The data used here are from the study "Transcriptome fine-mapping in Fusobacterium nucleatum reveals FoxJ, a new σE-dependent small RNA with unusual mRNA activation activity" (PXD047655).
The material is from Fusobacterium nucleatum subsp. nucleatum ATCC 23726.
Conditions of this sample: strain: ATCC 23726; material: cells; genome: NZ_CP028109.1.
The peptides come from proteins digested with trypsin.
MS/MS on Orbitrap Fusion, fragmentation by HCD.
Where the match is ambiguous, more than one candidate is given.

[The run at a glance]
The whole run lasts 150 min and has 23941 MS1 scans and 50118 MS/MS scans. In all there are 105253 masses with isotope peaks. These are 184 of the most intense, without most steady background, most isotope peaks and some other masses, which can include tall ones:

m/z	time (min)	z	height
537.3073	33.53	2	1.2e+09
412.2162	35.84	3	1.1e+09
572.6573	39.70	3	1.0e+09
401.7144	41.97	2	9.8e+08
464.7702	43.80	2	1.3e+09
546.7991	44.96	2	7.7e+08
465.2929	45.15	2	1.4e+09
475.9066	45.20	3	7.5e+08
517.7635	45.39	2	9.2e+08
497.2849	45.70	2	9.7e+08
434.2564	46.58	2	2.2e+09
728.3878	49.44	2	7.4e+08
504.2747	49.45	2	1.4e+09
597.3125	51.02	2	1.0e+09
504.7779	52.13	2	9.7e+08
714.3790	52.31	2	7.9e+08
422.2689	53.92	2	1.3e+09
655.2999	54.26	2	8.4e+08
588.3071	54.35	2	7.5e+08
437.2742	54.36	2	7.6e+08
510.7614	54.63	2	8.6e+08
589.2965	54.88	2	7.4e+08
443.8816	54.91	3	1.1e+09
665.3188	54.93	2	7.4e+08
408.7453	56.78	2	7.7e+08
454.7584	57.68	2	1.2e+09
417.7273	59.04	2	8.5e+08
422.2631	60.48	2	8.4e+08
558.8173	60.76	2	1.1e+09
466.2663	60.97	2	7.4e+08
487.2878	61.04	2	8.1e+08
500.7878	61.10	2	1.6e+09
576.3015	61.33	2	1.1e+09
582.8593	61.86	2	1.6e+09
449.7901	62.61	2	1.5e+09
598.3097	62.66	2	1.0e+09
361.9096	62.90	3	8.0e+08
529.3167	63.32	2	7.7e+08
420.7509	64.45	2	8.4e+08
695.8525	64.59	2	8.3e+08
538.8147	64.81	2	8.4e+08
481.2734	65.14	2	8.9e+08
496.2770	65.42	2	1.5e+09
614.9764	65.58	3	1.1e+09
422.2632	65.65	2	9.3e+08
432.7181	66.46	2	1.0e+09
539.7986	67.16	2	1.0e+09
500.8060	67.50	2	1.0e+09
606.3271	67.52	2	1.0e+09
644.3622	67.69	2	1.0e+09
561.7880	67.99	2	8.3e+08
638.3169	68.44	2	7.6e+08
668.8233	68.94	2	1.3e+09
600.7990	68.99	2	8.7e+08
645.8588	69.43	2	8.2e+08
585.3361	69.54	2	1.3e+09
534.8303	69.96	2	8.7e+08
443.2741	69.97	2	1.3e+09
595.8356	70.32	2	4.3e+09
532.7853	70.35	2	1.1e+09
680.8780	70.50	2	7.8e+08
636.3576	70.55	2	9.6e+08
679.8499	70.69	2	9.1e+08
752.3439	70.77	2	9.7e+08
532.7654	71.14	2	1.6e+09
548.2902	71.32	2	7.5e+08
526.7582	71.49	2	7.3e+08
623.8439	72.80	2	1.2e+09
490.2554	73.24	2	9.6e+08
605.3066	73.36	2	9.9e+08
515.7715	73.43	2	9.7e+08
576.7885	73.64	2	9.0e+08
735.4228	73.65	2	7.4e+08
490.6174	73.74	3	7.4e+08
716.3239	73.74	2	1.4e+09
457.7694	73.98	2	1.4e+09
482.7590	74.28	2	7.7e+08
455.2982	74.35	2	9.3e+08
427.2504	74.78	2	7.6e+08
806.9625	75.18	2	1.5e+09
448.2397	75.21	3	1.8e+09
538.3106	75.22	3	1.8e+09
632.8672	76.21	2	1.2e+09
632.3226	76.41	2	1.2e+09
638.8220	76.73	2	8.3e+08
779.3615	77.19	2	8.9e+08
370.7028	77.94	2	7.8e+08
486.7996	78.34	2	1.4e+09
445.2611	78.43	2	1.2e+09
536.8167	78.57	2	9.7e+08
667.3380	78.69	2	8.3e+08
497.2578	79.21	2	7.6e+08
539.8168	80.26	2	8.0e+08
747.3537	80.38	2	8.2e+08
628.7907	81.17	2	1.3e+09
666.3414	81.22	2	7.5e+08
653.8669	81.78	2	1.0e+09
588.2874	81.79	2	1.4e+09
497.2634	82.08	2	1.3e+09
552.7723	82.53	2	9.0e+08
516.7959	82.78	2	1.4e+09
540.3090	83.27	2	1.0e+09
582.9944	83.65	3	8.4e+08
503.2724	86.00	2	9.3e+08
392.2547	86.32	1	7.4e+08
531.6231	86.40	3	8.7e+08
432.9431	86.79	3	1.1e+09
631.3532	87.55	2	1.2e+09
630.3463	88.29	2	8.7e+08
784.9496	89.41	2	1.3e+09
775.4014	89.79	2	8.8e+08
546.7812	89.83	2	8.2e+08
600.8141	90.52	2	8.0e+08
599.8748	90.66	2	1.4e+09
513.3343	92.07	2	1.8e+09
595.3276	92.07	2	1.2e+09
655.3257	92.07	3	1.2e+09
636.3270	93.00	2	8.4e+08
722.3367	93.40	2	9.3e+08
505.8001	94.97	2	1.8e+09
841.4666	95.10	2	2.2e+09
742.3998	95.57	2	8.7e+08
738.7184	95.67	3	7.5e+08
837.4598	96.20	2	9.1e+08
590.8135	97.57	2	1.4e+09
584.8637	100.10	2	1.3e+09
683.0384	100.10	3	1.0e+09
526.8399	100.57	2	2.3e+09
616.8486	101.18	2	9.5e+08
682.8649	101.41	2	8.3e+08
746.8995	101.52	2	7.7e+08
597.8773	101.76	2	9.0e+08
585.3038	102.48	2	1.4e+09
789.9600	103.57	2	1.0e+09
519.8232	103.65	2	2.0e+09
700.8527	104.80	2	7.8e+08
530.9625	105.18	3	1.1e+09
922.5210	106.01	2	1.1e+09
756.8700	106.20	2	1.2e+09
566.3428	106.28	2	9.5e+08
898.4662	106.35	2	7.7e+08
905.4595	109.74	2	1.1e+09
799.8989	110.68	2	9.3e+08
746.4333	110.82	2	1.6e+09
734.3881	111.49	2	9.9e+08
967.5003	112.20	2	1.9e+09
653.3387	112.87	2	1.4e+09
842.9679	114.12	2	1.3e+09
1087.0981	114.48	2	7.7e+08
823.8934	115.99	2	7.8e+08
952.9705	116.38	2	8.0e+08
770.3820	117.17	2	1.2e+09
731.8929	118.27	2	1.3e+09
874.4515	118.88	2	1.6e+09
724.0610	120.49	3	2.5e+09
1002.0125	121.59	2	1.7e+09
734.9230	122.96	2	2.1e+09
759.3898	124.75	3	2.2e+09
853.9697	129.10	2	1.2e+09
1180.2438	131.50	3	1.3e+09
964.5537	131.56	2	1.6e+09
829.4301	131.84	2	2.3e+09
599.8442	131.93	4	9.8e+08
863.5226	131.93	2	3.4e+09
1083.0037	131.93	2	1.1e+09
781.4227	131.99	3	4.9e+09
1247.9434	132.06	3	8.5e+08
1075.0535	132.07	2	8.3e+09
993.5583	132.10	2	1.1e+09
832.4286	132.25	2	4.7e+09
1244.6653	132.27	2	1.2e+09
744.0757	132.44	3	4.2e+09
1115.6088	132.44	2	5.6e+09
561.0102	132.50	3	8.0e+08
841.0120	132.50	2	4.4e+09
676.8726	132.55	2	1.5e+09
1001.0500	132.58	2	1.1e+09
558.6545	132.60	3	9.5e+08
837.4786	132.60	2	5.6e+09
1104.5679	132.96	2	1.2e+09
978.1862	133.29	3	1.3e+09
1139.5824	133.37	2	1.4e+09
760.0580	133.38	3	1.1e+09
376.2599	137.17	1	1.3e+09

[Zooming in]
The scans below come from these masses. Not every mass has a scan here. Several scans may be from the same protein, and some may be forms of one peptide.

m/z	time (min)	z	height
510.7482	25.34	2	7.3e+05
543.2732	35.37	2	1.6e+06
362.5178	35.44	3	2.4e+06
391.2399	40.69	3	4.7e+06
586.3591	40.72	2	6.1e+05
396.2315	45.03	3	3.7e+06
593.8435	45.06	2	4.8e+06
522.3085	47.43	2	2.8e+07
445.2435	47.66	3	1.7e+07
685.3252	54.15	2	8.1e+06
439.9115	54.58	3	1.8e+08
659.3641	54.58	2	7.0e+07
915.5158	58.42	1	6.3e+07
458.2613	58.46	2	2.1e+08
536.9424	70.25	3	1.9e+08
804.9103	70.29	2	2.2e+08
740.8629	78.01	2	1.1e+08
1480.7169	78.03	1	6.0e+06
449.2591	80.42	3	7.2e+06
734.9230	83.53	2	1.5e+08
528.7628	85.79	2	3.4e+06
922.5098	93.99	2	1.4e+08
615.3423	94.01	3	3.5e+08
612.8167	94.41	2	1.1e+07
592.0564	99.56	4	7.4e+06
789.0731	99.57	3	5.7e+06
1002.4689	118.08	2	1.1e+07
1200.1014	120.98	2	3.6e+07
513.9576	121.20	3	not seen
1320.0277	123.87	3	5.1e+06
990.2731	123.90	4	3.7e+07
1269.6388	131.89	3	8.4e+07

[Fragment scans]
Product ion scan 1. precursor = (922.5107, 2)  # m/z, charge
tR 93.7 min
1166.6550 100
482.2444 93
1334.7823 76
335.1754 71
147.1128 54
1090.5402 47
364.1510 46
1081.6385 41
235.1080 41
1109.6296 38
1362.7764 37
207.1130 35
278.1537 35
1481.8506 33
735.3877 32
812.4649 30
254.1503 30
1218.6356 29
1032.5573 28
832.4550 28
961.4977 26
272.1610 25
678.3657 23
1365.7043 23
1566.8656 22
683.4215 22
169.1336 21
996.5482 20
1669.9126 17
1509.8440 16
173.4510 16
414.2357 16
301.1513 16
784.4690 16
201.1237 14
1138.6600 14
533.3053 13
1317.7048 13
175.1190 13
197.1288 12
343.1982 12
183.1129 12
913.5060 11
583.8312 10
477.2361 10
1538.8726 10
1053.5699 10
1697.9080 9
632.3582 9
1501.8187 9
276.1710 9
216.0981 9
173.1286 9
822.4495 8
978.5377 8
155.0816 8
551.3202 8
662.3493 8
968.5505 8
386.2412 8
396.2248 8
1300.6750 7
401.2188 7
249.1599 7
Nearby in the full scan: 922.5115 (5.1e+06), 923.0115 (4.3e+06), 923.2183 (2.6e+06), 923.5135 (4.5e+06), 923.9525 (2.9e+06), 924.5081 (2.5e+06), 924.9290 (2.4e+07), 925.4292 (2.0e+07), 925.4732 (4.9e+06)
Ions assigned: y1 at 147.1128 | y2 at 278.1537 | y3 at 335.1754 | y4 at 482.2444 | y6 at 678.3657 | y7 at 735.3877 | y10 at 1032.5573 | y12 at 1317.7048 | y14 at 1501.8187 | y16++ at 822.4495 | b2 at 201.1237 | b3 at 272.1610 | b4 at 343.1982 | b5 at 414.2357 | b7 at 683.4215 | b8 at 812.4649 | b10 at 996.5482 | b11 at 1109.6296 | b12 at 1166.6550 | b12++ at 583.8312 | b13++ at 632.3582 | b14 at 1362.7764 | b15 at 1509.8440 | b16 at 1566.8656 | b17 at 1697.9080 | y12-NH3 at 1300.6750 | b2-H2O at 183.1129 | b3-H2O at 254.1503 | b5-H2O at 396.2248 | b10-H2O at 978.5377 | a2 at 173.1286 | a5 at 386.2412 | a8 at 784.4690 | a10 at 968.5505 | a11 at 1081.6385 | a12 at 1138.6600 | a14 at 1334.7823 | a15 at 1481.8506 | a16 at 1538.8726 | a17 at 1669.9126 | prec-H2O++ at 913.5060 | internal GP at 155.0816 | internal PV-CO at 169.1336 | internal PV at 197.1288 | internal SAAA at 301.1513 | internal GPVF at 401.2188 | internal PSLGPV at 551.3202
Best match: LSAAAIREPSLGPVFGMK 0.99
Protein: Formate--tetrahydrofolate ligase (fhs, Q8RHF4)

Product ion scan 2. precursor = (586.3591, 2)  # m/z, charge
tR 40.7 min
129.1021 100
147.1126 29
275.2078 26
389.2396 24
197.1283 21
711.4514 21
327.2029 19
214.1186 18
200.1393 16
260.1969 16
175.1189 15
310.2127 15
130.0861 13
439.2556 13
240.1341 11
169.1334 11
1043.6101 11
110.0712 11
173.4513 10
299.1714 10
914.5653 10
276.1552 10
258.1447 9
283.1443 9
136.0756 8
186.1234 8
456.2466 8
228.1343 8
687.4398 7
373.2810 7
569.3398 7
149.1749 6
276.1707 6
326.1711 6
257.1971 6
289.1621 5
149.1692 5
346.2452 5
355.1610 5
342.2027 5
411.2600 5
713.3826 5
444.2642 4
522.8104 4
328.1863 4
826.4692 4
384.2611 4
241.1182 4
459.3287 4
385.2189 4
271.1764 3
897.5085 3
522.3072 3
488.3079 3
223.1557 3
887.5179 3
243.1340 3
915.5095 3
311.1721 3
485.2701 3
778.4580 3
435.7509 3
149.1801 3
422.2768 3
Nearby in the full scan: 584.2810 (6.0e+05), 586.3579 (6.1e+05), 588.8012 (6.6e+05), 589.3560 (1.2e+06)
Ions assigned: y1 at 147.1126 | y2 at 275.2078 | y3 at 346.2452 | y4 at 459.3287 | y6 at 687.4398 | y8 at 914.5653 | y9 at 1043.6101 | y9++ at 522.3072 | b2 at 258.1447 | b4 at 485.2701 | b6 at 713.3826 | b7 at 826.4692 | b8 at 897.5085 | y1-H2O at 129.1021 | y1-NH3 at 130.0861 | y2-H2O at 257.1971 | b2-H2O at 240.1341 | b2-NH3 at 241.1182 | b3-NH3 at 355.1610 | internal NIV at 327.2029 | internal IVE at 342.2027 | internal ENIV at 456.2466 | y9++ 13C at 522.8104
Best match: KENIVEIAKK 0.99
Protein: Formate--tetrahydrofolate ligase (fhs, Q8RHF4)

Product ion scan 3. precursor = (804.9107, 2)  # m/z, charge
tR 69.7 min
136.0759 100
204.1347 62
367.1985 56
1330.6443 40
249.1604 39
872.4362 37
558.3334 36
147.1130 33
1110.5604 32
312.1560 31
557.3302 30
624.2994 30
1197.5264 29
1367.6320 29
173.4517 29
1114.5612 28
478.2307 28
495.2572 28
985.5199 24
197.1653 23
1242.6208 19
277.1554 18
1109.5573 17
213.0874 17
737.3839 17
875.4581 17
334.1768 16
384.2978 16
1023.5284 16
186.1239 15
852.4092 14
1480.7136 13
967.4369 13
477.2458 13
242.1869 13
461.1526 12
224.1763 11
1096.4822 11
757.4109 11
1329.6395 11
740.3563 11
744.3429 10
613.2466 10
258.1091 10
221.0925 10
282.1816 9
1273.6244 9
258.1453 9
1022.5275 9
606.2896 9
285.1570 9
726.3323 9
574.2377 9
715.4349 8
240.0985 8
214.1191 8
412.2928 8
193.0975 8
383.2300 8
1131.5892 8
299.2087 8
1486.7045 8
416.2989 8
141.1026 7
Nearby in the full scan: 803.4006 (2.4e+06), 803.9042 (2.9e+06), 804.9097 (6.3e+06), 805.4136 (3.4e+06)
Ions assigned: y1 at 147.1130 | y2 at 204.1347 | y3 at 367.1985 | y4 at 495.2572 | y5 at 624.2994 | y6 at 737.3839 | y7 at 852.4092 | y8 at 967.4369 | y9 at 1096.4822 | y10 at 1197.5264 | y12 at 1367.6320 | y13 at 1480.7136 | b2 at 242.1869 | b3 at 299.2087 | b4 at 412.2928 | b7 at 757.4109 | b8 at 872.4362 | b9 at 985.5199 | b10 at 1114.5612 | b11 at 1242.6208 | y2-H2O at 186.1239 | y4-H2O at 477.2458 | y4-NH3 at 478.2307 | y5-H2O at 606.2896 | b2-H2O at 224.1763 | b3-NH3 at 282.1816 | a4 at 384.2978 | internal YG-CO at 193.0975 | internal YG at 221.0925 | internal EQ-H2O at 240.0985 | internal EQ at 258.1091 | internal TEDD at 461.1526 | imm. Y at 136.0759
Best match: KLGLTEDDIEQYGK 0.99
Protein: Formate--tetrahydrofolate ligase (fhs, Q8RHF4)

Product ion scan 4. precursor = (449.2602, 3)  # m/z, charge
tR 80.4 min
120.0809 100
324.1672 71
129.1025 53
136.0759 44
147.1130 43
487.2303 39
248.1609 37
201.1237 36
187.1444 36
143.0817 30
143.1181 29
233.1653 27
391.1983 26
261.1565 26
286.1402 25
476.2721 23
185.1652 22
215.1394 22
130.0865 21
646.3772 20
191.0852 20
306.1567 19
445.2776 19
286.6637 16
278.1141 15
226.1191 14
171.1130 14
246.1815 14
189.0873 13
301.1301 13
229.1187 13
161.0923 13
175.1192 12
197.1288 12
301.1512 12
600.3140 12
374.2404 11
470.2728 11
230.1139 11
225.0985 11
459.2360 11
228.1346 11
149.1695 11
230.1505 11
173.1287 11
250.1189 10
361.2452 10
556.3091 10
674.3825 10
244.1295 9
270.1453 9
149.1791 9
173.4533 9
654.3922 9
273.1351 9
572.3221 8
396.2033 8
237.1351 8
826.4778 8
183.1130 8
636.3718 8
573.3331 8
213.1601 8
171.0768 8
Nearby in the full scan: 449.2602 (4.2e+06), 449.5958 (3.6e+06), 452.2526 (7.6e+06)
Ions assigned: y1 at 147.1130 | y2 at 261.1565 | y3 at 374.2404 | y4 at 445.2776 | y5 at 573.3331 | y6 at 674.3825 | b2 at 189.0873 | y1-H2O at 129.1025 | y1-NH3 at 130.0865 | y2-NH3 at 244.1295 | y5-NH3 at 556.3091 | y8-H2O at 826.4778 | b2-H2O at 171.0768 | b3-H2O at 270.1453 | a2 at 161.0923
Best match: STVTIGLTQALNK 0.99
Protein: Formate--tetrahydrofolate ligase (fhs, Q8RHF4)

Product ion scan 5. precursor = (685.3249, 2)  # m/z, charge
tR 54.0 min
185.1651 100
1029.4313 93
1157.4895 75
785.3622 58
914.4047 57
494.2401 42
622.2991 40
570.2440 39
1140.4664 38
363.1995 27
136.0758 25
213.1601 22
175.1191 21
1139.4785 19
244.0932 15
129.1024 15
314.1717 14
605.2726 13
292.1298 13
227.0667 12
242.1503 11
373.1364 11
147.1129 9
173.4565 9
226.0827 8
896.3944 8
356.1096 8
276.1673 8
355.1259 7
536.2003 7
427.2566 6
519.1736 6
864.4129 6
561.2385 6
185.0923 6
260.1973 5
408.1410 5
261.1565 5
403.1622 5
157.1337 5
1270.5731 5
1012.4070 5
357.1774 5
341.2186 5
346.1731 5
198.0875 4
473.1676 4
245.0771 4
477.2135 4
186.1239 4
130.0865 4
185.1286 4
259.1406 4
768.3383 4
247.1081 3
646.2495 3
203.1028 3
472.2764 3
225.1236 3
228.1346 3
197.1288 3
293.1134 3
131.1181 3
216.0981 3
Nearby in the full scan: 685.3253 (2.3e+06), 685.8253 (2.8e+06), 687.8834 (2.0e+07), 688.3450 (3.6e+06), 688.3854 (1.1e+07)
Ions assigned: y1 at 175.1191 | y2 at 276.1673 | y3 at 363.1995 | y4 at 494.2401 | y5 at 622.2991 | y6 at 785.3622 | y7 at 914.4047 | y8 at 1029.4313 | y9 at 1157.4895 | y10 at 1270.5731 | b2 at 213.1601 | b3 at 341.2186 | y2-NH3 at 259.1406 | y3-NH3 at 346.1731 | y4-NH3 at 477.2135 | y5-NH3 at 605.2726 | y6-NH3 at 768.3383 | y7-H2O at 896.3944 | y8-NH3 at 1012.4070 | y9-H2O at 1139.4785 | y9-NH3 at 1140.4664 | y9-H2O++ at 570.2440 | a2 at 185.1651 | internal QD-CO at 216.0981 | internal DE-H2O at 227.0667 | internal IQ at 242.1503 | internal QD at 244.0932 | internal DE at 245.0771 | internal YQ at 292.1298 | internal EY at 293.1134 | internal QDE-H2O at 355.1259 | internal IQD at 357.1774 | internal QDE at 373.1364 | internal DEY at 408.1410 | internal QDEY at 536.2003 | imm. Y at 136.0758
Best match: VIQDEYQMSTR 0.99
Protein: DUF2194 domain-containing protein (HMPREF0397_0704, D5RBW9)

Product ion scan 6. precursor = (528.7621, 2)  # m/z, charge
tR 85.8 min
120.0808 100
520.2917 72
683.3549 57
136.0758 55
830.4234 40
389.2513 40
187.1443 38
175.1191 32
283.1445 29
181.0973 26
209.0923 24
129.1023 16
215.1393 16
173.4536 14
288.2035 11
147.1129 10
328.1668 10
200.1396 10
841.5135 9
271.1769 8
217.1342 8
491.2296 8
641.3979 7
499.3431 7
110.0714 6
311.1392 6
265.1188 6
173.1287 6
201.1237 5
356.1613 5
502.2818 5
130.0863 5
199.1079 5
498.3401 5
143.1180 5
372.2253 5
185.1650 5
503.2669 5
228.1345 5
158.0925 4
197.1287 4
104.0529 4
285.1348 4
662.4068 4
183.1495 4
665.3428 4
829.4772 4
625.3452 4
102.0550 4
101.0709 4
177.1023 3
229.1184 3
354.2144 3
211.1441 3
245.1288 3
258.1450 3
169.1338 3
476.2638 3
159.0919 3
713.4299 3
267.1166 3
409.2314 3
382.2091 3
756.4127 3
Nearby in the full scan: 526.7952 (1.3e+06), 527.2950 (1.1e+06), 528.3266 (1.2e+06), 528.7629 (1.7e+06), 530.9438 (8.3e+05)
Ions assigned: y1 at 175.1191 | y2 at 288.2035 | y3 at 389.2513 | y4 at 520.2917 | y5 at 683.3549 | y6 at 830.4234 | y1-NH3 at 158.0925 | y2-NH3 at 271.1769 | y3-NH3 at 372.2253 | y4-H2O at 502.2818 | y4-NH3 at 503.2669 | y5-H2O at 665.3428 | b2-H2O at 209.0923 | b3-H2O at 356.1613 | a1 at 102.0550 | a2 at 199.1079 | internal TI-CO at 187.1443 | internal TI-H2O at 197.1287 | internal TI at 215.1393 | internal PF-CO at 217.1342 | internal PF at 245.1288 | internal FY-CO at 283.1445 | internal FY at 311.1392 | imm. M at 104.0529 | imm. F at 120.0808 | imm. Y at 136.0758
Best match: EPFYMTIR 0.99
Protein: DUF2194 domain-containing protein (HMPREF0397_0704, D5RBW9)

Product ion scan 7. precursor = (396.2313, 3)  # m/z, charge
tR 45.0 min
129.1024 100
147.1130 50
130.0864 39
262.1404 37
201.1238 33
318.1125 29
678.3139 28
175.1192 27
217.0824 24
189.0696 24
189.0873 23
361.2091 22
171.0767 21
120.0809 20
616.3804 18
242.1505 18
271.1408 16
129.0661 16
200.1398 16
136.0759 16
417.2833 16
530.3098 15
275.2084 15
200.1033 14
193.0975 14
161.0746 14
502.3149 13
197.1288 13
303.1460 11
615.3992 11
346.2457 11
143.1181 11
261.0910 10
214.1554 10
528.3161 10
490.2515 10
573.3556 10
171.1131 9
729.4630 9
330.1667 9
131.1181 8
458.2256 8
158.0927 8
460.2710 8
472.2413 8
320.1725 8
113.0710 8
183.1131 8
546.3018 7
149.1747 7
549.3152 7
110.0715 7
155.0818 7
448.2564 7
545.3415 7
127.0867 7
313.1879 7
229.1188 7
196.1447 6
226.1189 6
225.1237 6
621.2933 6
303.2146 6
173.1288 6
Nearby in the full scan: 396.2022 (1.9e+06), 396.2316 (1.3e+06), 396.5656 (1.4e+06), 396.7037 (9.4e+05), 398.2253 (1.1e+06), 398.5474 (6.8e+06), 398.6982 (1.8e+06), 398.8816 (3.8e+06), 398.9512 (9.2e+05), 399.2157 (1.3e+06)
Ions assigned: y1 at 147.1130 | y2 at 275.2084 | y3 at 346.2457 | y4 at 417.2833 | y5 at 545.3415 | y6 at 616.3804 | y7 at 729.4630 | b2 at 217.0824 | b3 at 330.1667 | b4 at 458.2256 | y1-H2O at 129.1024 | y1-NH3 at 130.0864 | y5-NH3 at 528.3161 | a2 at 189.0873 | internal AQA at 271.1408 | internal QIA at 313.1879
Best match: TDIQIAQAAKK 0.99
Protein: Formate--tetrahydrofolate ligase (fhs, Q8RHF4)
Probably mixed in: LGMEVDK/2 at m/z 396.20, with b2 at 171.1131 | y2 at 262.1404 | y3 at 361.2091 | y4 at 490.2515 | y5 at 621.2933 | y6 at 678.3139

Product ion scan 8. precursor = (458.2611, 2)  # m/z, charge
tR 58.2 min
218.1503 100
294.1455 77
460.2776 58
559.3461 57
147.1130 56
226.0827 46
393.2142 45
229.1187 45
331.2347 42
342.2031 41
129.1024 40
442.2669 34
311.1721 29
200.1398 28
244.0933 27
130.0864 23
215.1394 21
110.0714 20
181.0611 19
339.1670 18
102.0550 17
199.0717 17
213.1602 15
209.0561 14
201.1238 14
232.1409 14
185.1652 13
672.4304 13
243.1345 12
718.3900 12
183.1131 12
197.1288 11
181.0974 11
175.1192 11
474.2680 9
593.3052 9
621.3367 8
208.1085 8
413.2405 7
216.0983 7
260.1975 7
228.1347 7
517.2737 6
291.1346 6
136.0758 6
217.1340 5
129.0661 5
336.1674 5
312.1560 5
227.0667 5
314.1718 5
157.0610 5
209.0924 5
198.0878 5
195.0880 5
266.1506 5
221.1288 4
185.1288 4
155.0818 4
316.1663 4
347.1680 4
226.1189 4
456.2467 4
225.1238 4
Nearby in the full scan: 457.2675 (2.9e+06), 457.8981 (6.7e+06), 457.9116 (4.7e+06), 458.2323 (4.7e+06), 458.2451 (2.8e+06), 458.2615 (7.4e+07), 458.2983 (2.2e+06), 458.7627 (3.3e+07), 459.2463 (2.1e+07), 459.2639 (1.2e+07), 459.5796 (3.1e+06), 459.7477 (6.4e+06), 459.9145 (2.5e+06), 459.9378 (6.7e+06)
Ions assigned: y1 at 147.1130 | y2 at 218.1503 | y3 at 331.2347 | y4 at 460.2776 | y5 at 559.3461 | y6 at 672.4304 | b2 at 244.0933 | b4 at 456.2467 | y1-H2O at 129.1024 | y1-NH3 at 130.0864 | y2-H2O at 200.1398 | y2-NH3 at 201.1238 | y4-H2O at 442.2669 | b2-H2O at 226.0827 | b2-NH3 at 227.0667 | b3-H2O at 339.1670 | a1 at 102.0550 | a2 at 216.0983 | internal IA at 185.1288 | internal IV-CO at 185.1652 | internal IV at 213.1602 | internal EI-CO at 215.1394 | internal EI-H2O at 225.1238 | internal NI at 228.1347 | internal VE at 229.1187 | internal EI at 243.1345 | internal EIA at 314.1718 | internal IVE at 342.2031 | internal VEIA at 413.2405
Best match: ENIVEIAK 0.99
Protein: Formate--tetrahydrofolate ligase (fhs, Q8RHF4)

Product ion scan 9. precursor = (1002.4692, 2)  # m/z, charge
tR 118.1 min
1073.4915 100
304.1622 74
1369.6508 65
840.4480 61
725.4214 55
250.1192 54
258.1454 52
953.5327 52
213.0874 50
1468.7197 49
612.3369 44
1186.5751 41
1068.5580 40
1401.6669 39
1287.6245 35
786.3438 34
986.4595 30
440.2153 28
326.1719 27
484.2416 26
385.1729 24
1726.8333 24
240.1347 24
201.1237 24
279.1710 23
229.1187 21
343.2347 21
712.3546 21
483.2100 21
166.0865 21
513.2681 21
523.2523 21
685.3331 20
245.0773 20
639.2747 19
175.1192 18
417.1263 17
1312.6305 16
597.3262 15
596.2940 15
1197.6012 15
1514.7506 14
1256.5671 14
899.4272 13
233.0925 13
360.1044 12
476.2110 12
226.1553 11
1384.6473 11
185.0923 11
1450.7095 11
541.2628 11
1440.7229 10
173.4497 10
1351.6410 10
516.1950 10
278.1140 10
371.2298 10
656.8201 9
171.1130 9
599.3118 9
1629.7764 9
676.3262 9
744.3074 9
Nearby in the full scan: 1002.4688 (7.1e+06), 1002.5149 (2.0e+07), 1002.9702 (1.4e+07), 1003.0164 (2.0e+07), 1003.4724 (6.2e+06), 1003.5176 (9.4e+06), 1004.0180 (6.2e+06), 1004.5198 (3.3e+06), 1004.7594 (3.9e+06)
Ions assigned: y1 at 175.1192 | y2 at 304.1622 | y4 at 476.2110 | y5 at 639.2747 | y6 at 786.3438 | y7 at 899.4272 | y8 at 986.4595 | y9 at 1073.4915 | y10 at 1186.5751 | y11 at 1287.6245 | y12 at 1401.6669 | y13 at 1514.7506 | y14 at 1629.7764 | y15 at 1726.8333 | b2 at 278.1140 | y12-NH3 at 1384.6473 | a2 at 250.1192 | internal PDL at 326.1719 | internal PDLN at 440.2153 | internal PDLNT at 541.2628
Best match: NYPDLNTISSIFYGDER 0.99
Protein: DUF2194 domain-containing protein (HMPREF0397_0704, D5RBW9)

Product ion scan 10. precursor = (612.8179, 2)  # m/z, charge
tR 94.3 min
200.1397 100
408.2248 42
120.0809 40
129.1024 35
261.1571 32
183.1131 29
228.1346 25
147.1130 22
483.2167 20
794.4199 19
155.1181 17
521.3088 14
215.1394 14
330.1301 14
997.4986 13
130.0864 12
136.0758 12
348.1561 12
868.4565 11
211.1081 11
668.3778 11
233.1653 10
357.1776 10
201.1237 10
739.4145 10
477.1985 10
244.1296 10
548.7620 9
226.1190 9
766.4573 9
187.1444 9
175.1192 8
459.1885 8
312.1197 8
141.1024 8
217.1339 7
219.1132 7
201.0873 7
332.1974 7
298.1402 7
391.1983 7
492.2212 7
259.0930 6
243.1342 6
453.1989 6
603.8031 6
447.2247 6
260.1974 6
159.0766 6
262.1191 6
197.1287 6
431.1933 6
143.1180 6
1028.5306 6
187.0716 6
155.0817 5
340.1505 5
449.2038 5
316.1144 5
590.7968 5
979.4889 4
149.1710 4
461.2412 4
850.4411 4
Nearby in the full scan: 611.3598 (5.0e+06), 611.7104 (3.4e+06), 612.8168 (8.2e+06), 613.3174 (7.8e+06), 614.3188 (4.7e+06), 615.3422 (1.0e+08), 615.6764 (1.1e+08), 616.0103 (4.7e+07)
Ions assigned: y1 at 147.1130 | y2 at 261.1571 | y3 at 408.2248 | y4 at 521.3088 | y5 at 668.3778 | y6 at 739.4145 | y7 at 868.4565 | y8 at 997.4986 | b2 at 228.1346 | b3 at 357.1776 | y1-H2O at 129.1024 | y1-NH3 at 130.0864 | y2-NH3 at 244.1296 | y3-NH3 at 391.1983 | y7-H2O at 850.4411 | y8-H2O at 979.4889 | b2-NH3 at 211.1081 | b3-NH3 at 340.1505 | a2 at 200.1397 | internal EA at 201.0873 | internal LE-CO at 215.1394 | internal AF at 219.1132 | internal LE at 243.1342 | internal EE at 259.0930 | internal FN at 262.1191 | internal EEA-H2O at 312.1197 | internal EEA at 330.1301 | internal AFI at 332.1974 | internal EAF at 348.1561 | internal EAFI at 461.2412 | internal EEAF at 477.1985 | imm. F at 120.0809
Best match: NLEEAFIFNK 0.99
Protein: DUF2194 domain-containing protein (HMPREF0397_0704, D5RBW9)

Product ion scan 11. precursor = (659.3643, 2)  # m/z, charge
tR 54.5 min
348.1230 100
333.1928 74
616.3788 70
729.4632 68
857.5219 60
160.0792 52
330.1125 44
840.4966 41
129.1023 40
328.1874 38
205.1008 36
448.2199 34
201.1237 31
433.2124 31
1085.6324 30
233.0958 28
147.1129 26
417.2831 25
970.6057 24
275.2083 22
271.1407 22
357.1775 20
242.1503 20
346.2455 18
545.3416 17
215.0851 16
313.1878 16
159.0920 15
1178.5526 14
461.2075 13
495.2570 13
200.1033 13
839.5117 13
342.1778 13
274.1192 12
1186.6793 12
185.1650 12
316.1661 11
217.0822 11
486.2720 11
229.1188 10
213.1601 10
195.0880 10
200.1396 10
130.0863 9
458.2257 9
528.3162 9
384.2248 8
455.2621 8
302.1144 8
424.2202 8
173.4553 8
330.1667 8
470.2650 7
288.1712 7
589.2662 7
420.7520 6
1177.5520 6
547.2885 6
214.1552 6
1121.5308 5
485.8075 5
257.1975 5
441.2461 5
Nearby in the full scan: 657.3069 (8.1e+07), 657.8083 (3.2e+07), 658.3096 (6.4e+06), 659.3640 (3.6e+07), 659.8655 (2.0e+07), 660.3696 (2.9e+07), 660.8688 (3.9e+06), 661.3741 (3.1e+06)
Compared with scan 7, the neutral mass is about 131.04 Da heavier. Recurring here: that scan's y1, y2, y3, y4, y5, y6 and y7. Moved by the same mass: scan 7's b2 to 348.1230 (b3 here), b3 to 461.2075 (b4 here), b4 to 589.2662 (b5 here).
Ions assigned: y1 at 147.1129 | y2 at 275.2083 | y3 at 346.2455 | y4 at 417.2831 | y5 at 545.3416 | y6 at 616.3788 | y7 at 729.4632 | y8 at 857.5219 | y9 at 970.6057 | y9++ at 485.8075 | y10 at 1085.6324 | y11 at 1186.6793 | b2 at 233.0958 | b3 at 348.1230 | b4 at 461.2075 | b5 at 589.2662 | y1-H2O at 129.1023 | y1-NH3 at 130.0863 | y2-H2O at 257.1975 | y5-NH3 at 528.3162 | y8-NH3 at 840.4966 | y8-NH3++ at 420.7520 | b2-H2O at 215.0851 | b3-H2O at 330.1125 | a2 at 205.1008 | a4 at 433.2124 | internal AQ at 200.1033 | internal AK at 200.1396 | internal DI-CO at 201.1237 | internal IQ-CO at 214.1552 | internal TD at 217.0822 | internal DI at 229.1188 | internal IQ at 242.1503 | internal AQA at 271.1407 | internal QIA at 313.1878 | internal TDI at 330.1667 | internal AQAA at 342.1778 | internal DIQ at 357.1775 | internal IAQA at 384.2248 | internal QIAQ at 441.2461 | internal TDIQ at 458.2257 | internal DIQI at 470.2650
Best match: MTDIQIAQAAKK 0.99
Protein: Formate--tetrahydrofolate ligase (fhs, Q8RHF4)

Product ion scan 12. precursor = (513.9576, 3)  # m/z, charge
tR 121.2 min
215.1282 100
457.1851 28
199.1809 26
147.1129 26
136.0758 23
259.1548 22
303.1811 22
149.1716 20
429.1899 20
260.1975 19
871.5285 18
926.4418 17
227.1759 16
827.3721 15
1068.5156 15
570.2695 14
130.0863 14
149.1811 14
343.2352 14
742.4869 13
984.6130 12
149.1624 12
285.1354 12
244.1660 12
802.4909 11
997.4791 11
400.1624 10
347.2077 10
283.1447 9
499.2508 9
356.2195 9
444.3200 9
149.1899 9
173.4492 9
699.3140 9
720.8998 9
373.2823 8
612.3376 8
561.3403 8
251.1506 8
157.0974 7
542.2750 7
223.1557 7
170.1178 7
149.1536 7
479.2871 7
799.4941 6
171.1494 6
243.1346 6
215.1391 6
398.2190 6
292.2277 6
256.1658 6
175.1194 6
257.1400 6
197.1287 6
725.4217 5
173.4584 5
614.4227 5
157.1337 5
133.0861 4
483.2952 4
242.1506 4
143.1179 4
Ions assigned: y1 at 147.1129 | y2 at 260.1975 | y3 at 373.2823 | y4 at 444.3200 | y6 at 614.4227 | y7++ at 343.2352 | y8 at 742.4869 | y9 at 871.5285 | y10 at 984.6130 | y11++ at 561.3403 | y14++ at 720.8998 | b2 at 157.0974 | b9 at 926.4418 | y1-NH3 at 130.0863 | internal AVA at 242.1506 | internal AAL at 256.1658 | internal FHI at 398.2190 | internal DFH at 400.1624 | internal GDFH at 457.1851
Best match: VGDFHIEGAVAALLK 0.99
Protein: Formate--tetrahydrofolate ligase (fhs, Q8RHF4)

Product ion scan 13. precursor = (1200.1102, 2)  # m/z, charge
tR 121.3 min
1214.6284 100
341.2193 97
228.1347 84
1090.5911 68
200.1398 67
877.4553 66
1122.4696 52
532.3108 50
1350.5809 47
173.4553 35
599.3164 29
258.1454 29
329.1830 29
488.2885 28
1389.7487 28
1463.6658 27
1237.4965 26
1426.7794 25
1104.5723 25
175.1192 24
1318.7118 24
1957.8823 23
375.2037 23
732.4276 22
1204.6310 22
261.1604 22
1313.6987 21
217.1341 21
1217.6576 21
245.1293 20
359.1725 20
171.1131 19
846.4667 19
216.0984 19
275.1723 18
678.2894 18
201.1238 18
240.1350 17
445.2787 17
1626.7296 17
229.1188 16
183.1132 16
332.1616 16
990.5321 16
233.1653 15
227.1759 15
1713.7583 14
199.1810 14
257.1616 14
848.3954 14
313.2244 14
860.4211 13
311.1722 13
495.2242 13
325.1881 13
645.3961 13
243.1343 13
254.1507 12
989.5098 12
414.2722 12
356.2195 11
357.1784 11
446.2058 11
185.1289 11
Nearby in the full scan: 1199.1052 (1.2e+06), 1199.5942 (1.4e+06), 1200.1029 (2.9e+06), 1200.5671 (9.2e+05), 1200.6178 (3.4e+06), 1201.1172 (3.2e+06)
Ions assigned: y2 at 275.1723 | y4 at 445.2787 | y5 at 532.3108 | y6 at 645.3961 | y7 at 732.4276 | y8 at 846.4667 | y10 at 1090.5911 | y11 at 1204.6310 | b2 at 228.1347 | b3 at 341.2193 | b4 at 488.2885 | y2-H2O at 257.1616 | y2-NH3 at 258.1454 | a2 at 200.1398 | a3 at 313.2244 | internal LNT-H2O at 311.1722 | internal LNT at 329.1830 | internal NPF at 359.1725 | internal FLN at 375.2037 | internal PFNS at 446.2058
Best match: NLIFLNTSEYNPFNSISGIQK 0.90
Protein: DUF2194 domain-containing protein (HMPREF0397_0704, D5RBW9)

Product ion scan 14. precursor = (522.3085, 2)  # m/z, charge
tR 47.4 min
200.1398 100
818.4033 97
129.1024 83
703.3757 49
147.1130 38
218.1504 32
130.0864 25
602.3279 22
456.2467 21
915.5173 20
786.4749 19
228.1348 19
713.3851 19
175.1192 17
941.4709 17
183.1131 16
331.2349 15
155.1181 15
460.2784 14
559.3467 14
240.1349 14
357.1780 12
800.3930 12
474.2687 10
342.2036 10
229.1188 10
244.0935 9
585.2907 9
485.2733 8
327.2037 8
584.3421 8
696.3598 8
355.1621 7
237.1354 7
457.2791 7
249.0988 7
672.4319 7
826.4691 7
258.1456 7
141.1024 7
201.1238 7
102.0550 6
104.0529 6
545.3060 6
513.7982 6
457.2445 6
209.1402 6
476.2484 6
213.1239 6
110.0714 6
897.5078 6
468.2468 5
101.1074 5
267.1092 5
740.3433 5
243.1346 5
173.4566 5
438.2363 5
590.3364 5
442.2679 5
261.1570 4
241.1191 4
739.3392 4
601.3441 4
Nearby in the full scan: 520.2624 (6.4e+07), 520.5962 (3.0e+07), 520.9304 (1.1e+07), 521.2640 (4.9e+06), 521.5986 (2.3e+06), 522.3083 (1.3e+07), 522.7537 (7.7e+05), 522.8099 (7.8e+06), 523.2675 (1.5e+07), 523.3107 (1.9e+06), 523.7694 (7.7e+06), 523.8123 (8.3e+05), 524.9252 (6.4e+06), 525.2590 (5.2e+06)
Compared with scan 8, this peptide measures about 128.09 Da heavier. Recurring here: scan 8's y1, y2, y3, y4, y5 and y6. Shifted by that mass: that scan's b4 to 584.3421 (b5 here).
Ions assigned: y1 at 147.1130 | y2 at 218.1504 | y3 at 331.2349 | y4 at 460.2784 | y5 at 559.3467 | y6 at 672.4319 | y7 at 786.4749 | y8 at 915.5173 | b2 at 258.1456 | b4 at 485.2733 | b5 at 584.3421 | b6 at 713.3851 | b7 at 826.4691 | b8 at 897.5078 | y1-H2O at 129.1024 | y1-NH3 at 130.0864 | y2-H2O at 200.1398 | y2-NH3 at 201.1238 | y4-H2O at 442.2679 | b2-H2O at 240.1349 | b2-NH3 at 241.1191 | b3-NH3 at 355.1621 | b4-NH3 at 468.2468 | b6-NH3 at 696.3598 | a1 at 101.1074 | a4 at 457.2791 | prec-NH3++ at 513.7982 | internal NIV at 327.2037 | internal IVE at 342.2036 | internal ENI at 357.1780 | internal ENIV at 456.2467 | imm. E at 102.0550
Best match: KENIVEIAK 0.99
Protein: Formate--tetrahydrofolate ligase (fhs, Q8RHF4)
Probably mixed in: NIDTGAGLER/2 at m/z 523.27, with y1 at 175.1192 | b2 at 228.1348 | y4 at 474.2687 | y5 at 545.3060 | y6 at 602.3279 | y7 at 703.3757 | y8 at 818.4033

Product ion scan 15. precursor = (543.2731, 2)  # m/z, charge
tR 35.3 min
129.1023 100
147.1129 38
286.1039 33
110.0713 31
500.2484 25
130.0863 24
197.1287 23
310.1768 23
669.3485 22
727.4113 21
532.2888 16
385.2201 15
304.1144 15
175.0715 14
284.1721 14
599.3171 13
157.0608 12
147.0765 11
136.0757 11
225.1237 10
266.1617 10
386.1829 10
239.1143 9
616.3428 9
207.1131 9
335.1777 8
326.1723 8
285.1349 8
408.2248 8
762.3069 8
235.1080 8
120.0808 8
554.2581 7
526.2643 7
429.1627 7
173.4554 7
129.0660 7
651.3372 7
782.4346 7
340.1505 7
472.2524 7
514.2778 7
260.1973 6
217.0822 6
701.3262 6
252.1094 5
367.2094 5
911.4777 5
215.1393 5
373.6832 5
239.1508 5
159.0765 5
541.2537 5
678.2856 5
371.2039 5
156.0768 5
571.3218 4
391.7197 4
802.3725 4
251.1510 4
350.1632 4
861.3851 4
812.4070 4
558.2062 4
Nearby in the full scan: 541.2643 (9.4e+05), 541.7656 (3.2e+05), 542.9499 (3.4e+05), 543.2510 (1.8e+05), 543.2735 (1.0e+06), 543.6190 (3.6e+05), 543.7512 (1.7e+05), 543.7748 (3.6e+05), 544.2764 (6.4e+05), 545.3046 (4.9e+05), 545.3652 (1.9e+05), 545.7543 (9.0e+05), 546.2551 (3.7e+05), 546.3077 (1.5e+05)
Ions assigned: y1 at 147.1129 | y2 at 284.1721 | y3 at 385.2201 | y4 at 532.2888 | y5 at 669.3485 | y5++ at 335.1777 | y6 at 782.4346 | y6++ at 391.7197 | y7 at 911.4777 | b2 at 175.0715 | b3 at 304.1144 | b5 at 554.2581 | b6 at 701.3262 | b7 at 802.3725 | y1-H2O at 129.1023 | y1-NH3 at 130.0863 | y2-H2O at 266.1617 | y3-H2O at 367.2094 | y4-H2O at 514.2778 | y5-H2O at 651.3372 | y5-H2O++ at 326.1723 | b2-H2O at 157.0608 | b3-H2O at 286.1039 | a2 at 147.0765 | a5 at 526.2643 | internal SE at 217.0822 | internal TH at 239.1143 | internal IH at 251.1510 | internal HF at 285.1349 | internal HFT at 386.1829 | imm. H at 110.0713 | imm. F at 120.0808
Best match: SSEIHFTHK 0.99
Protein: DUF2194 domain-containing protein (HMPREF0397_0704, D5RBW9)

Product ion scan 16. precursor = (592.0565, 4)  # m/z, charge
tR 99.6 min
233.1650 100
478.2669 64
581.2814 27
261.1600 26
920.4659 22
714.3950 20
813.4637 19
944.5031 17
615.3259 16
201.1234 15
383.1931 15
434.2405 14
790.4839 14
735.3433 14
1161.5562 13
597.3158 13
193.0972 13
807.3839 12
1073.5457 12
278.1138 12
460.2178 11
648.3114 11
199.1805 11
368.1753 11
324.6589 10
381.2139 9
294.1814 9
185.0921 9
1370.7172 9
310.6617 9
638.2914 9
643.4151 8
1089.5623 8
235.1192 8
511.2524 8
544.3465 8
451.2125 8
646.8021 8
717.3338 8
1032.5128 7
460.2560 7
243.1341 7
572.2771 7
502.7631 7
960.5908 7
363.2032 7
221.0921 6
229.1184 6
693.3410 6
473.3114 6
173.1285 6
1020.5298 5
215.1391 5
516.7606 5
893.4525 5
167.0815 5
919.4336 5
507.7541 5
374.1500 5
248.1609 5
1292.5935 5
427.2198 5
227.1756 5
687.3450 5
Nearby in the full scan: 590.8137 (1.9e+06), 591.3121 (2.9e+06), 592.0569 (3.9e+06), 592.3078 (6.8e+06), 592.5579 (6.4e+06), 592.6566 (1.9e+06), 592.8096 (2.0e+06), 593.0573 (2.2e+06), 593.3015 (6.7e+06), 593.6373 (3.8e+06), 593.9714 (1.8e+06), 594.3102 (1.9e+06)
Ions assigned: y2 at 294.1814 | y3 at 381.2139 | y4 at 478.2669 | y5 at 615.3259 | y6 at 714.3950 | y7 at 813.4637 | y8 at 944.5031 | y9 at 1073.5457 | y12 at 1370.7172 | b2 at 261.1600 | y3-H2O at 363.2032 | y4-H2O at 460.2560 | y5-H2O at 597.3158 | a2 at 233.1650 | internal SP-H2O at 167.0815 | internal SL-CO at 173.1285 | internal SP at 185.0921 | internal SL at 201.1234 | internal LE-CO at 215.1391 | internal LD at 229.1184 | internal HP at 235.1192 | internal LE at 243.1341 | internal PGLD at 383.1931 | internal PSLE at 427.2198 | internal PGLDQ at 511.2524 | internal PGLDQH at 648.3114
Best match: LFPGLDQHSPSLEMVVHPSFK 0.99
Protein: DUF2194 domain-containing protein (HMPREF0397_0704, D5RBW9)

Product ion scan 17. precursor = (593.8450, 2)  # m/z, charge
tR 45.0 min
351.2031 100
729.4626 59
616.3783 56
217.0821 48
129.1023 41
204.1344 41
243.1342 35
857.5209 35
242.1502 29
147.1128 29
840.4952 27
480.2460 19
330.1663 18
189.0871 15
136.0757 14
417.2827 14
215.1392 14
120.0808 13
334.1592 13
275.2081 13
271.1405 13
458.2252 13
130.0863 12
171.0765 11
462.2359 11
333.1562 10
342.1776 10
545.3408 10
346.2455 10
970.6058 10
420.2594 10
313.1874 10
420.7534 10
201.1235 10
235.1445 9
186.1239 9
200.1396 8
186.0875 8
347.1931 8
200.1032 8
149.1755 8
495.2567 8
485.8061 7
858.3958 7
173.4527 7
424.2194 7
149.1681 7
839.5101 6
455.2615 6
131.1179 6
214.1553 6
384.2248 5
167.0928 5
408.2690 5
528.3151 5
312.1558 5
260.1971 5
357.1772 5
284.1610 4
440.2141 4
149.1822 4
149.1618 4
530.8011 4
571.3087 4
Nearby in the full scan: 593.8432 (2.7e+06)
The same neutral mass as scan 7, at another charge and at about the same time. The peaks in common include that scan's b4, y1, y2, y3, y4, y5, y6 and y7.
Ions assigned: y1 at 147.1128 | y2 at 275.2081 | y3 at 346.2455 | y4 at 417.2827 | y5 at 545.3408 | y6 at 616.3783 | y7 at 729.4626 | y8 at 857.5209 | y9 at 970.6058 | y9++ at 485.8061 | b2 at 217.0821 | b3 at 330.1663 | b4 at 458.2252 | b5 at 571.3087 | y1-H2O at 129.1023 | y1-NH3 at 130.0863 | y5-NH3 at 528.3151 | y8-NH3 at 840.4952 | y8-NH3++ at 420.7534 | b3-H2O at 312.1558 | b4-H2O at 440.2141 | a2 at 189.0871 | internal AQ at 200.1032 | internal AK at 200.1396 | internal IQ-CO at 214.1553 | internal IQ at 242.1502 | internal AQA at 271.1405 | internal QIA at 313.1874 | internal AQAA at 342.1776 | internal DIQ at 357.1772 | internal IAQA at 384.2248
Best match: TDIQIAQAAKK 0.99
Protein: Formate--tetrahydrofolate ligase (fhs, Q8RHF4)

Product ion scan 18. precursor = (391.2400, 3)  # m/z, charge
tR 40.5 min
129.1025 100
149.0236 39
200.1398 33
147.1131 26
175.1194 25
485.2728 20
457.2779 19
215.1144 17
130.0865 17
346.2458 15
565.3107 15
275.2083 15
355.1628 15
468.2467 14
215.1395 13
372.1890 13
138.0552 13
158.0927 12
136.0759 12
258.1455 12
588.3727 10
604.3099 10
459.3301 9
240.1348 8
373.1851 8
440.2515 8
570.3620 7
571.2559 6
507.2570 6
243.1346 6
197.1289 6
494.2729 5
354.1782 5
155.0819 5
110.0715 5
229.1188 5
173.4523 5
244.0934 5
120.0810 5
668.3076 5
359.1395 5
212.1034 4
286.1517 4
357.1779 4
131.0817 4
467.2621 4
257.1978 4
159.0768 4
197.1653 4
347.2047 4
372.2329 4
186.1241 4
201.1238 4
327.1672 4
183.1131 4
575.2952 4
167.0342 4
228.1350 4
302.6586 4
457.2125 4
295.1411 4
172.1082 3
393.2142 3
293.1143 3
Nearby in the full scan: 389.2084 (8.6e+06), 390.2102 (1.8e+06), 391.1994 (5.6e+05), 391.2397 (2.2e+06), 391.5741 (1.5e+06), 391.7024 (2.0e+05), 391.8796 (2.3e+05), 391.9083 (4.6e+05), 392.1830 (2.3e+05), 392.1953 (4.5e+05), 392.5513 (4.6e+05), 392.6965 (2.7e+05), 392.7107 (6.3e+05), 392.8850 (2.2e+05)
Same neutral mass as scan 2, at another charge and at about the same time. The peaks in common include scan 2's b2, b4, y1, y2, y3 and y4.
Ions assigned: y1 at 147.1131 | y2 at 275.2083 | y3 at 346.2458 | y4 at 459.3301 | y5 at 588.3727 | b2 at 258.1455 | b3 at 372.1890 | b4 at 485.2728 | y1-H2O at 129.1025 | y1-NH3 at 130.0865 | y2-H2O at 257.1978 | y5-H2O at 570.3620 | b2-H2O at 240.1348 | b3-H2O at 354.1782 | b3-NH3 at 355.1628 | b4-H2O at 467.2621 | b4-NH3 at 468.2467 | b8-H2O++ at 440.2515 | a4 at 457.2779 | internal ENI at 357.1779
Best match: KENIVEIAKK 0.99
Protein: Formate--tetrahydrofolate ligase (fhs, Q8RHF4)

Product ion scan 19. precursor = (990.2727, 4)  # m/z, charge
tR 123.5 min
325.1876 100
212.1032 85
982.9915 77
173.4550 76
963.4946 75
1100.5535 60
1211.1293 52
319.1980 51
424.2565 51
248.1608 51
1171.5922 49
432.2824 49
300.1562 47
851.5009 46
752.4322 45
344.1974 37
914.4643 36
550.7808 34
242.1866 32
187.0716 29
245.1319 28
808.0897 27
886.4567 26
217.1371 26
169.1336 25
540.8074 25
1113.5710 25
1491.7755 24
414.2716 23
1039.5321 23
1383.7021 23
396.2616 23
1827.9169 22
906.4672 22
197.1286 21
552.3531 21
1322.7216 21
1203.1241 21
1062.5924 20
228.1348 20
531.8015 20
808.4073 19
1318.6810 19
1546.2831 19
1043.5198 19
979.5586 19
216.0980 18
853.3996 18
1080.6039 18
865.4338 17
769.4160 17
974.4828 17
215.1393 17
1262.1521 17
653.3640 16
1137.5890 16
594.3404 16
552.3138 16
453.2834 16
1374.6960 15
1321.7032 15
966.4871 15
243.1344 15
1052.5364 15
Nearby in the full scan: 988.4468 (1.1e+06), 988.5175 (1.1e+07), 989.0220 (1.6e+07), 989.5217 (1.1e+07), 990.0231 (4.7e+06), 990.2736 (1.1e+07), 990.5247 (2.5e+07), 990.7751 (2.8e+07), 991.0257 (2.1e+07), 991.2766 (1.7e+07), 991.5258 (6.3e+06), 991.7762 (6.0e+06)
Ions assigned: y2 at 248.1608 | y3 at 319.1980 | y4 at 432.2824 | y8 at 906.4672 | y9 at 963.4946 | y10 at 1100.5535 | y10++ at 550.7808 | y11 at 1171.5922 | y18 at 1827.9169 | y18++ at 914.4643 | y19++ at 982.9915 | y20++ at 1039.5321 | y23++ at 1211.1293 | y25++ at 1318.6810 | b2 at 187.0716 | b3 at 300.1562 | b7 at 752.4322 | b8 at 851.5009 | b9 at 979.5586 | b10 at 1080.6039 | b10++ at 540.8074 | b12 at 1322.7216 | b14++ at 769.4160 | y4-H2O at 414.2716 | y19-NH3++ at 974.4828 | y26-NH3++ at 1374.6960 | b10-H2O at 1062.5924 | b10-H2O++ at 531.8015 | internal PV-CO at 169.1336 | internal PV at 197.1286 | internal PN at 212.1032 | internal TL at 215.1393 | internal NT at 216.0980 | internal NL at 228.1348 | internal IK at 242.1866 | internal LE at 243.1344 | internal PNL at 325.1876 | internal PVF at 344.1974 | internal PNLV at 424.2565 | internal IKPN at 453.2834 | internal PNLVQ at 552.3138 | internal PVFIH at 594.3404 | internal PNLVQT at 653.3640
Best match: DAIKPNLVQTLENTPVFIHGGPFANIAHGC[Carbamidomethyl]NSILATK 0.99
Protein: Formate--tetrahydrofolate ligase (fhs, Q8RHF4)

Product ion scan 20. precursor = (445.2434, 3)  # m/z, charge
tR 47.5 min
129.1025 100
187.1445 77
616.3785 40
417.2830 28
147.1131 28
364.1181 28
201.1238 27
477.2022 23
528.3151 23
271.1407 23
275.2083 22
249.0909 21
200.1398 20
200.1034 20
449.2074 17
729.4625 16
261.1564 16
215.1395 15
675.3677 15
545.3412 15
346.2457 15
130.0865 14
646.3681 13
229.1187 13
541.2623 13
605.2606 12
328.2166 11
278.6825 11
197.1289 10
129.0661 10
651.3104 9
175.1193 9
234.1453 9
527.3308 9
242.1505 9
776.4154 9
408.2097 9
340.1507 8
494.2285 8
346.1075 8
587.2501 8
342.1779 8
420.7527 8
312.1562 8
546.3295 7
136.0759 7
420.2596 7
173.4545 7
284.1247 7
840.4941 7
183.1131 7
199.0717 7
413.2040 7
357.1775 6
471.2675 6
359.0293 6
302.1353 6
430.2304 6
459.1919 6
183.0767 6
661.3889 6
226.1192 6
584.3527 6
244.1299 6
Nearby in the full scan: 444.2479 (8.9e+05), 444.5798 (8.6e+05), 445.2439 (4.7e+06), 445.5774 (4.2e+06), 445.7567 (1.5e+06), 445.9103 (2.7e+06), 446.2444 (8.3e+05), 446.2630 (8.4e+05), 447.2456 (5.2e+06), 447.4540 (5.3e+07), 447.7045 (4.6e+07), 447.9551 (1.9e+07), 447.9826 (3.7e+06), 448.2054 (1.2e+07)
Compared with scan 11, this peptide measures about 15.99 Da heavier. Recurring here: scan 11's y1, y2, y3, y4, y5, y6 and y7. Moved by the same mass: scan 11's b2 to 249.0909, b3 to 364.1181, b4 to 477.2022, b5 to 605.2606.
Ions assigned: y1 at 147.1131 | y2 at 275.2083 | y3 at 346.2457 | y4 at 417.2830 | y5 at 545.3412 | y6 at 616.3785 | y7 at 729.4625 | b2 at 249.0909 | b3 at 364.1181 | b4 at 477.2022 | b5 at 605.2606 | y1-H2O at 129.1025 | y1-NH3 at 130.0865 | y5-NH3 at 528.3151 | y8-NH3 at 840.4941 | y8-NH3++ at 420.7527 | b3-H2O at 346.1075 | b4-CH4SO at 413.2040 | b4-H2O at 459.1919 | b5-CH4SO at 541.2623 | b5-H2O at 587.2501 | a4 at 449.2074 | internal AQA at 271.1407 | internal AQAA at 342.1779 | internal DIQ at 357.1775
Best match: M[Oxidation]TDIQIAQAAKK 0.99
Protein: Formate--tetrahydrofolate ligase (fhs, Q8RHF4)

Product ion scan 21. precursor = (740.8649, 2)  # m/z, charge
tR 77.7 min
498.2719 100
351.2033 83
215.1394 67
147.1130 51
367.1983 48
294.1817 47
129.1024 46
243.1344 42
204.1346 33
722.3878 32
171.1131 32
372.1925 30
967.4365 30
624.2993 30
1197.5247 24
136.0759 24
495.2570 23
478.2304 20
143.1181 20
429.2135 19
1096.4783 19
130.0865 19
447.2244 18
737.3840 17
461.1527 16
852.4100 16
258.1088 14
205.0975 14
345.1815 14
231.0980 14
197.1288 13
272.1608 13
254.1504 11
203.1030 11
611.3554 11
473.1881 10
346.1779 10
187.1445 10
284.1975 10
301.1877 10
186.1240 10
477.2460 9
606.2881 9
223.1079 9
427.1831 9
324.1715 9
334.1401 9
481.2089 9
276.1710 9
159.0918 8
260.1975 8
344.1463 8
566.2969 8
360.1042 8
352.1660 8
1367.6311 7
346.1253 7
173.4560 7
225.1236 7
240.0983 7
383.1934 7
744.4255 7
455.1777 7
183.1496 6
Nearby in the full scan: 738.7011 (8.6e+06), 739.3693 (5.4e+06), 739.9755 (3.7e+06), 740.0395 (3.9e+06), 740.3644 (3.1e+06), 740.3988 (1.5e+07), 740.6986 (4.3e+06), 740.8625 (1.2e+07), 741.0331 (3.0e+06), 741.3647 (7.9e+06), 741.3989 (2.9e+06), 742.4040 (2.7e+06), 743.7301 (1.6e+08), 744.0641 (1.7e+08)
Against scan 3, the neutral mass is about 128.09 Da lighter. Shared peaks include that scan's y4, y5, y6, y7, y8, y9, y10 and y12. Shifted by that mass: scan 3's b3 to 171.1131 (b2 here), b4 to 284.1975 (b3 here).
Ions assigned: y1 at 147.1130 | y2 at 204.1346 | y3 at 367.1983 | y4 at 495.2570 | y5 at 624.2993 | y6 at 737.3840 | y7 at 852.4100 | y8 at 967.4365 | y9 at 1096.4783 | y10 at 1197.5247 | y12 at 1367.6311 | b2 at 171.1131 | b3 at 284.1975 | y1-H2O at 129.1024 | y1-NH3 at 130.0865 | y2-H2O at 186.1240 | y4-H2O at 477.2460 | y4-NH3 at 478.2304 | y5-H2O at 606.2881 | a2 at 143.1181 | internal GLT-H2O at 254.1504 | internal GLT at 272.1608 | internal DDI at 344.1463 | internal TED at 346.1253 | internal EDD at 360.1042 | internal TEDD at 461.1527 | internal EDDI at 473.1881 | imm. Y at 136.0759
Best match: LGLTEDDIEQYGK 0.99
Protein: Formate--tetrahydrofolate ligase (fhs, Q8RHF4)

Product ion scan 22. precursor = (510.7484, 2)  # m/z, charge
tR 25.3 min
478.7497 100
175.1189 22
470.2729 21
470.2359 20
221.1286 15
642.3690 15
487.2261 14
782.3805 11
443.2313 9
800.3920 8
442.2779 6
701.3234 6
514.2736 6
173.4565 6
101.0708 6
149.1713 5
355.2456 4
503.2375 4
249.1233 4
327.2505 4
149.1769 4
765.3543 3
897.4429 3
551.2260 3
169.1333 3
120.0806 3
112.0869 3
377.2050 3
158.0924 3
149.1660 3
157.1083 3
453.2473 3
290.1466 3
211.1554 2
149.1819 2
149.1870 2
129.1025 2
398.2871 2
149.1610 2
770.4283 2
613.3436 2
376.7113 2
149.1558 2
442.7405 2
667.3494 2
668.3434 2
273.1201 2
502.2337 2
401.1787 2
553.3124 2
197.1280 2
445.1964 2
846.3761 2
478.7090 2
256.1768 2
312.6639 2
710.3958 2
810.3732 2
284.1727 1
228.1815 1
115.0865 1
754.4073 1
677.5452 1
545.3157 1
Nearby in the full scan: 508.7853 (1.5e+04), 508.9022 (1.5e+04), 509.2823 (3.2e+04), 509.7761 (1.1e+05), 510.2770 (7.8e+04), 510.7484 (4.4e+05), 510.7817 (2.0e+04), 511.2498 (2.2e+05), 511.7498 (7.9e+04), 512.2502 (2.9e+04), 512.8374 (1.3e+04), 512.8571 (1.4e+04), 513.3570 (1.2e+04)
Ions assigned: y1 at 175.1189 | y2 at 290.1466 | y4 at 551.2260 | b2 at 256.1768 | b3 at 355.2456 | b4 at 470.2729 | b7 at 846.3761 | y1-H2O at 157.1083 | y1-NH3 at 158.0924 | y2-NH3 at 273.1201 | y4-CH4SO at 487.2261 | y6-CH4SO at 701.3234 | y7-CH4SO at 800.3920 | b4-NH3 at 453.2473 | b5-CH4SO at 553.3124 | b6-CH4SO at 667.3494 | b7-CH4SO at 782.3805 | a2 at 228.1815 | a3 at 327.2505 | a4 at 442.2779 | prec-CH4SO++ at 478.7497 | prec-NH3++ at 502.2337 | imm. R-NH3 at 112.0869
Best match: RVVDM[Oxidation]NDR 0.99
Protein: Formate--tetrahydrofolate ligase (fhs, Q8RHF4)

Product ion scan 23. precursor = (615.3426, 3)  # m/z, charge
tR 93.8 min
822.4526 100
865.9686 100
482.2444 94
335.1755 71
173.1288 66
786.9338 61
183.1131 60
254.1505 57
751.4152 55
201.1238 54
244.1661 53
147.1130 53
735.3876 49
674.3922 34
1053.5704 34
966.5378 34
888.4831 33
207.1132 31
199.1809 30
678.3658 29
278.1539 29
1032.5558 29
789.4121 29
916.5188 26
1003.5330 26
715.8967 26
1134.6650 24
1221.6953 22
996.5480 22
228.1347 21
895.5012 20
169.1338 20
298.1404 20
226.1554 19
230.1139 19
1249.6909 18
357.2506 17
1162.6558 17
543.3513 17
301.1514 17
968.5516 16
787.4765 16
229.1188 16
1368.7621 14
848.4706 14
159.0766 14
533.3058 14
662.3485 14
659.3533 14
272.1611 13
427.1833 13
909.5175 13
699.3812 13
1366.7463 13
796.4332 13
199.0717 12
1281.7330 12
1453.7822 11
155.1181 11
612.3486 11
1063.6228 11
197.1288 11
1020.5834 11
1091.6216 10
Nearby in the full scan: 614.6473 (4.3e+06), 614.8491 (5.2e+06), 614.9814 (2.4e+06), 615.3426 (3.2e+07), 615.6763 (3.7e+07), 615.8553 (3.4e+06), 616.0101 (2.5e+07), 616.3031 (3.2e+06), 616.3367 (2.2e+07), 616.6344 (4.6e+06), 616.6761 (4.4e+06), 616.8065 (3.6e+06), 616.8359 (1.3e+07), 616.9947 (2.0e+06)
Same neutral mass as scan 1, at another charge and at about the same time. Recurring here: that scan's y1, y2, y3, y4, y6, y7, y10 and y16++.
Ions assigned: y1 at 147.1130 | y2 at 278.1539 | y3 at 335.1755 | y4 at 482.2444 | y6 at 678.3658 | y7 at 735.3876 | y8 at 848.4706 | y10 at 1032.5558 | y12++ at 659.3533 | y13++ at 715.8967 | y14++ at 751.4152 | y15++ at 786.9338 | y16++ at 822.4526 | y17++ at 865.9686 | b2 at 201.1238 | b3 at 272.1611 | b9 at 909.5175 | b10 at 996.5480 | b2-H2O at 183.1131 | b3-H2O at 254.1505 | b11-H2O at 1091.6216 | a2 at 173.1288 | a3 at 244.1661 | a10 at 968.5516 | internal SA at 159.0766 | internal PV-CO at 169.1338 | internal PV at 197.1288 | internal SAA at 230.1139 | internal SAAA at 301.1514
Best match: LSAAAIREPSLGPVFGMK 0.99
Protein: Formate--tetrahydrofolate ligase (fhs, Q8RHF4)
Probably mixed in: ESVELMSVLPK/2 at m/z 616.33, with y3 at 357.2506 | y5 at 543.3513 | y6 at 674.3922 | y7 at 787.4765 | y8 at 916.5188

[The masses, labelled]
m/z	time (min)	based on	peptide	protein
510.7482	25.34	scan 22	RVVDM[Oxidation]NDR	fhs
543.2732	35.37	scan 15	SSEIHFTHK	DUF2194 domain-containing protein (D5RBW9)
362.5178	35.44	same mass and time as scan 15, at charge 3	SSEIHFTHK	DUF2194 domain-containing protein (D5RBW9)
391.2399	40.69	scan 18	KENIVEIAKK	fhs
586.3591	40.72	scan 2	KENIVEIAKK	fhs
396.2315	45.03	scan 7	TDIQIAQAAKK	fhs
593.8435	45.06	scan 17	TDIQIAQAAKK	fhs
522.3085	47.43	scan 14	KENIVEIAK	fhs
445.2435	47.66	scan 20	M[Oxidation]TDIQIAQAAKK	fhs
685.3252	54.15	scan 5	VIQDEYQMSTR	DUF2194 domain-containing protein (D5RBW9)
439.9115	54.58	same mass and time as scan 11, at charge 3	MTDIQIAQAAKK	fhs
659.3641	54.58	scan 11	MTDIQIAQAAKK	fhs
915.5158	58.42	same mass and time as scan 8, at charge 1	ENIVEIAK	fhs
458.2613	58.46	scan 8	ENIVEIAK	fhs
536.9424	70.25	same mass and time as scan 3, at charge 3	KLGLTEDDIEQYGK	fhs
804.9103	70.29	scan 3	KLGLTEDDIEQYGK	fhs
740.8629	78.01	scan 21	LGLTEDDIEQYGK	fhs
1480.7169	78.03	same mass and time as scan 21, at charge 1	LGLTEDDIEQYGK	fhs
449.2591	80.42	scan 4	STVTIGLTQALNK	fhs
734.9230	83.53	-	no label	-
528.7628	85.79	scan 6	EPFYMTIR	DUF2194 domain-containing protein (D5RBW9)
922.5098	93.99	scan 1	LSAAAIREPSLGPVFGMK	fhs
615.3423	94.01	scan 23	LSAAAIREPSLGPVFGMK	fhs
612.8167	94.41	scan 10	NLEEAFIFNK	DUF2194 domain-containing protein (D5RBW9)
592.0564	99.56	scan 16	LFPGLDQHSPSLEMVVHPSFK	DUF2194 domain-containing protein (D5RBW9)
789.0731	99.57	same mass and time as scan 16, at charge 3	LFPGLDQHSPSLEMVVHPSFK	DUF2194 domain-containing protein (D5RBW9)
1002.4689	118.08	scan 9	NYPDLNTISSIFYGDER	DUF2194 domain-containing protein (D5RBW9)
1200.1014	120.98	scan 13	NLIFLNTSEYNPFNSISGIQK	DUF2194 domain-containing protein (D5RBW9)
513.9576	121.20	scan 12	VGDFHIEGAVAALLK	fhs
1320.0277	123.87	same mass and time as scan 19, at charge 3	DAIKPNLVQTLENTPVFIHGGPFANIAHGC[Carbamidomethyl]NSILATK	fhs
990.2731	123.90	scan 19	DAIKPNLVQTLENTPVFIHGGPFANIAHGC[Carbamidomethyl]NSILATK	fhs
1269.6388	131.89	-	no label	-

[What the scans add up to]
- Scans 1, 2, 3, 4, 7, 8, 11, 12, 14, 17, 18, 19, 20, 21, 22 and 23: 12 peptides of Formate--tetrahydrofolate ligase (fhs, Q8RHF4). These scans cover residues 1-34, 70-82, 86-103, 163-170 and 233-284 of its 544 residues.
- Scans 5, 6, 9, 10, 13, 15 and 16: 7 peptides of DUF2194 domain-containing protein (HMPREF0397_0704, D5RBW9). These scans cover residues 81-90, 137-157, 165-194, 278-288, 426-442 and 567-574 of its 618 residues.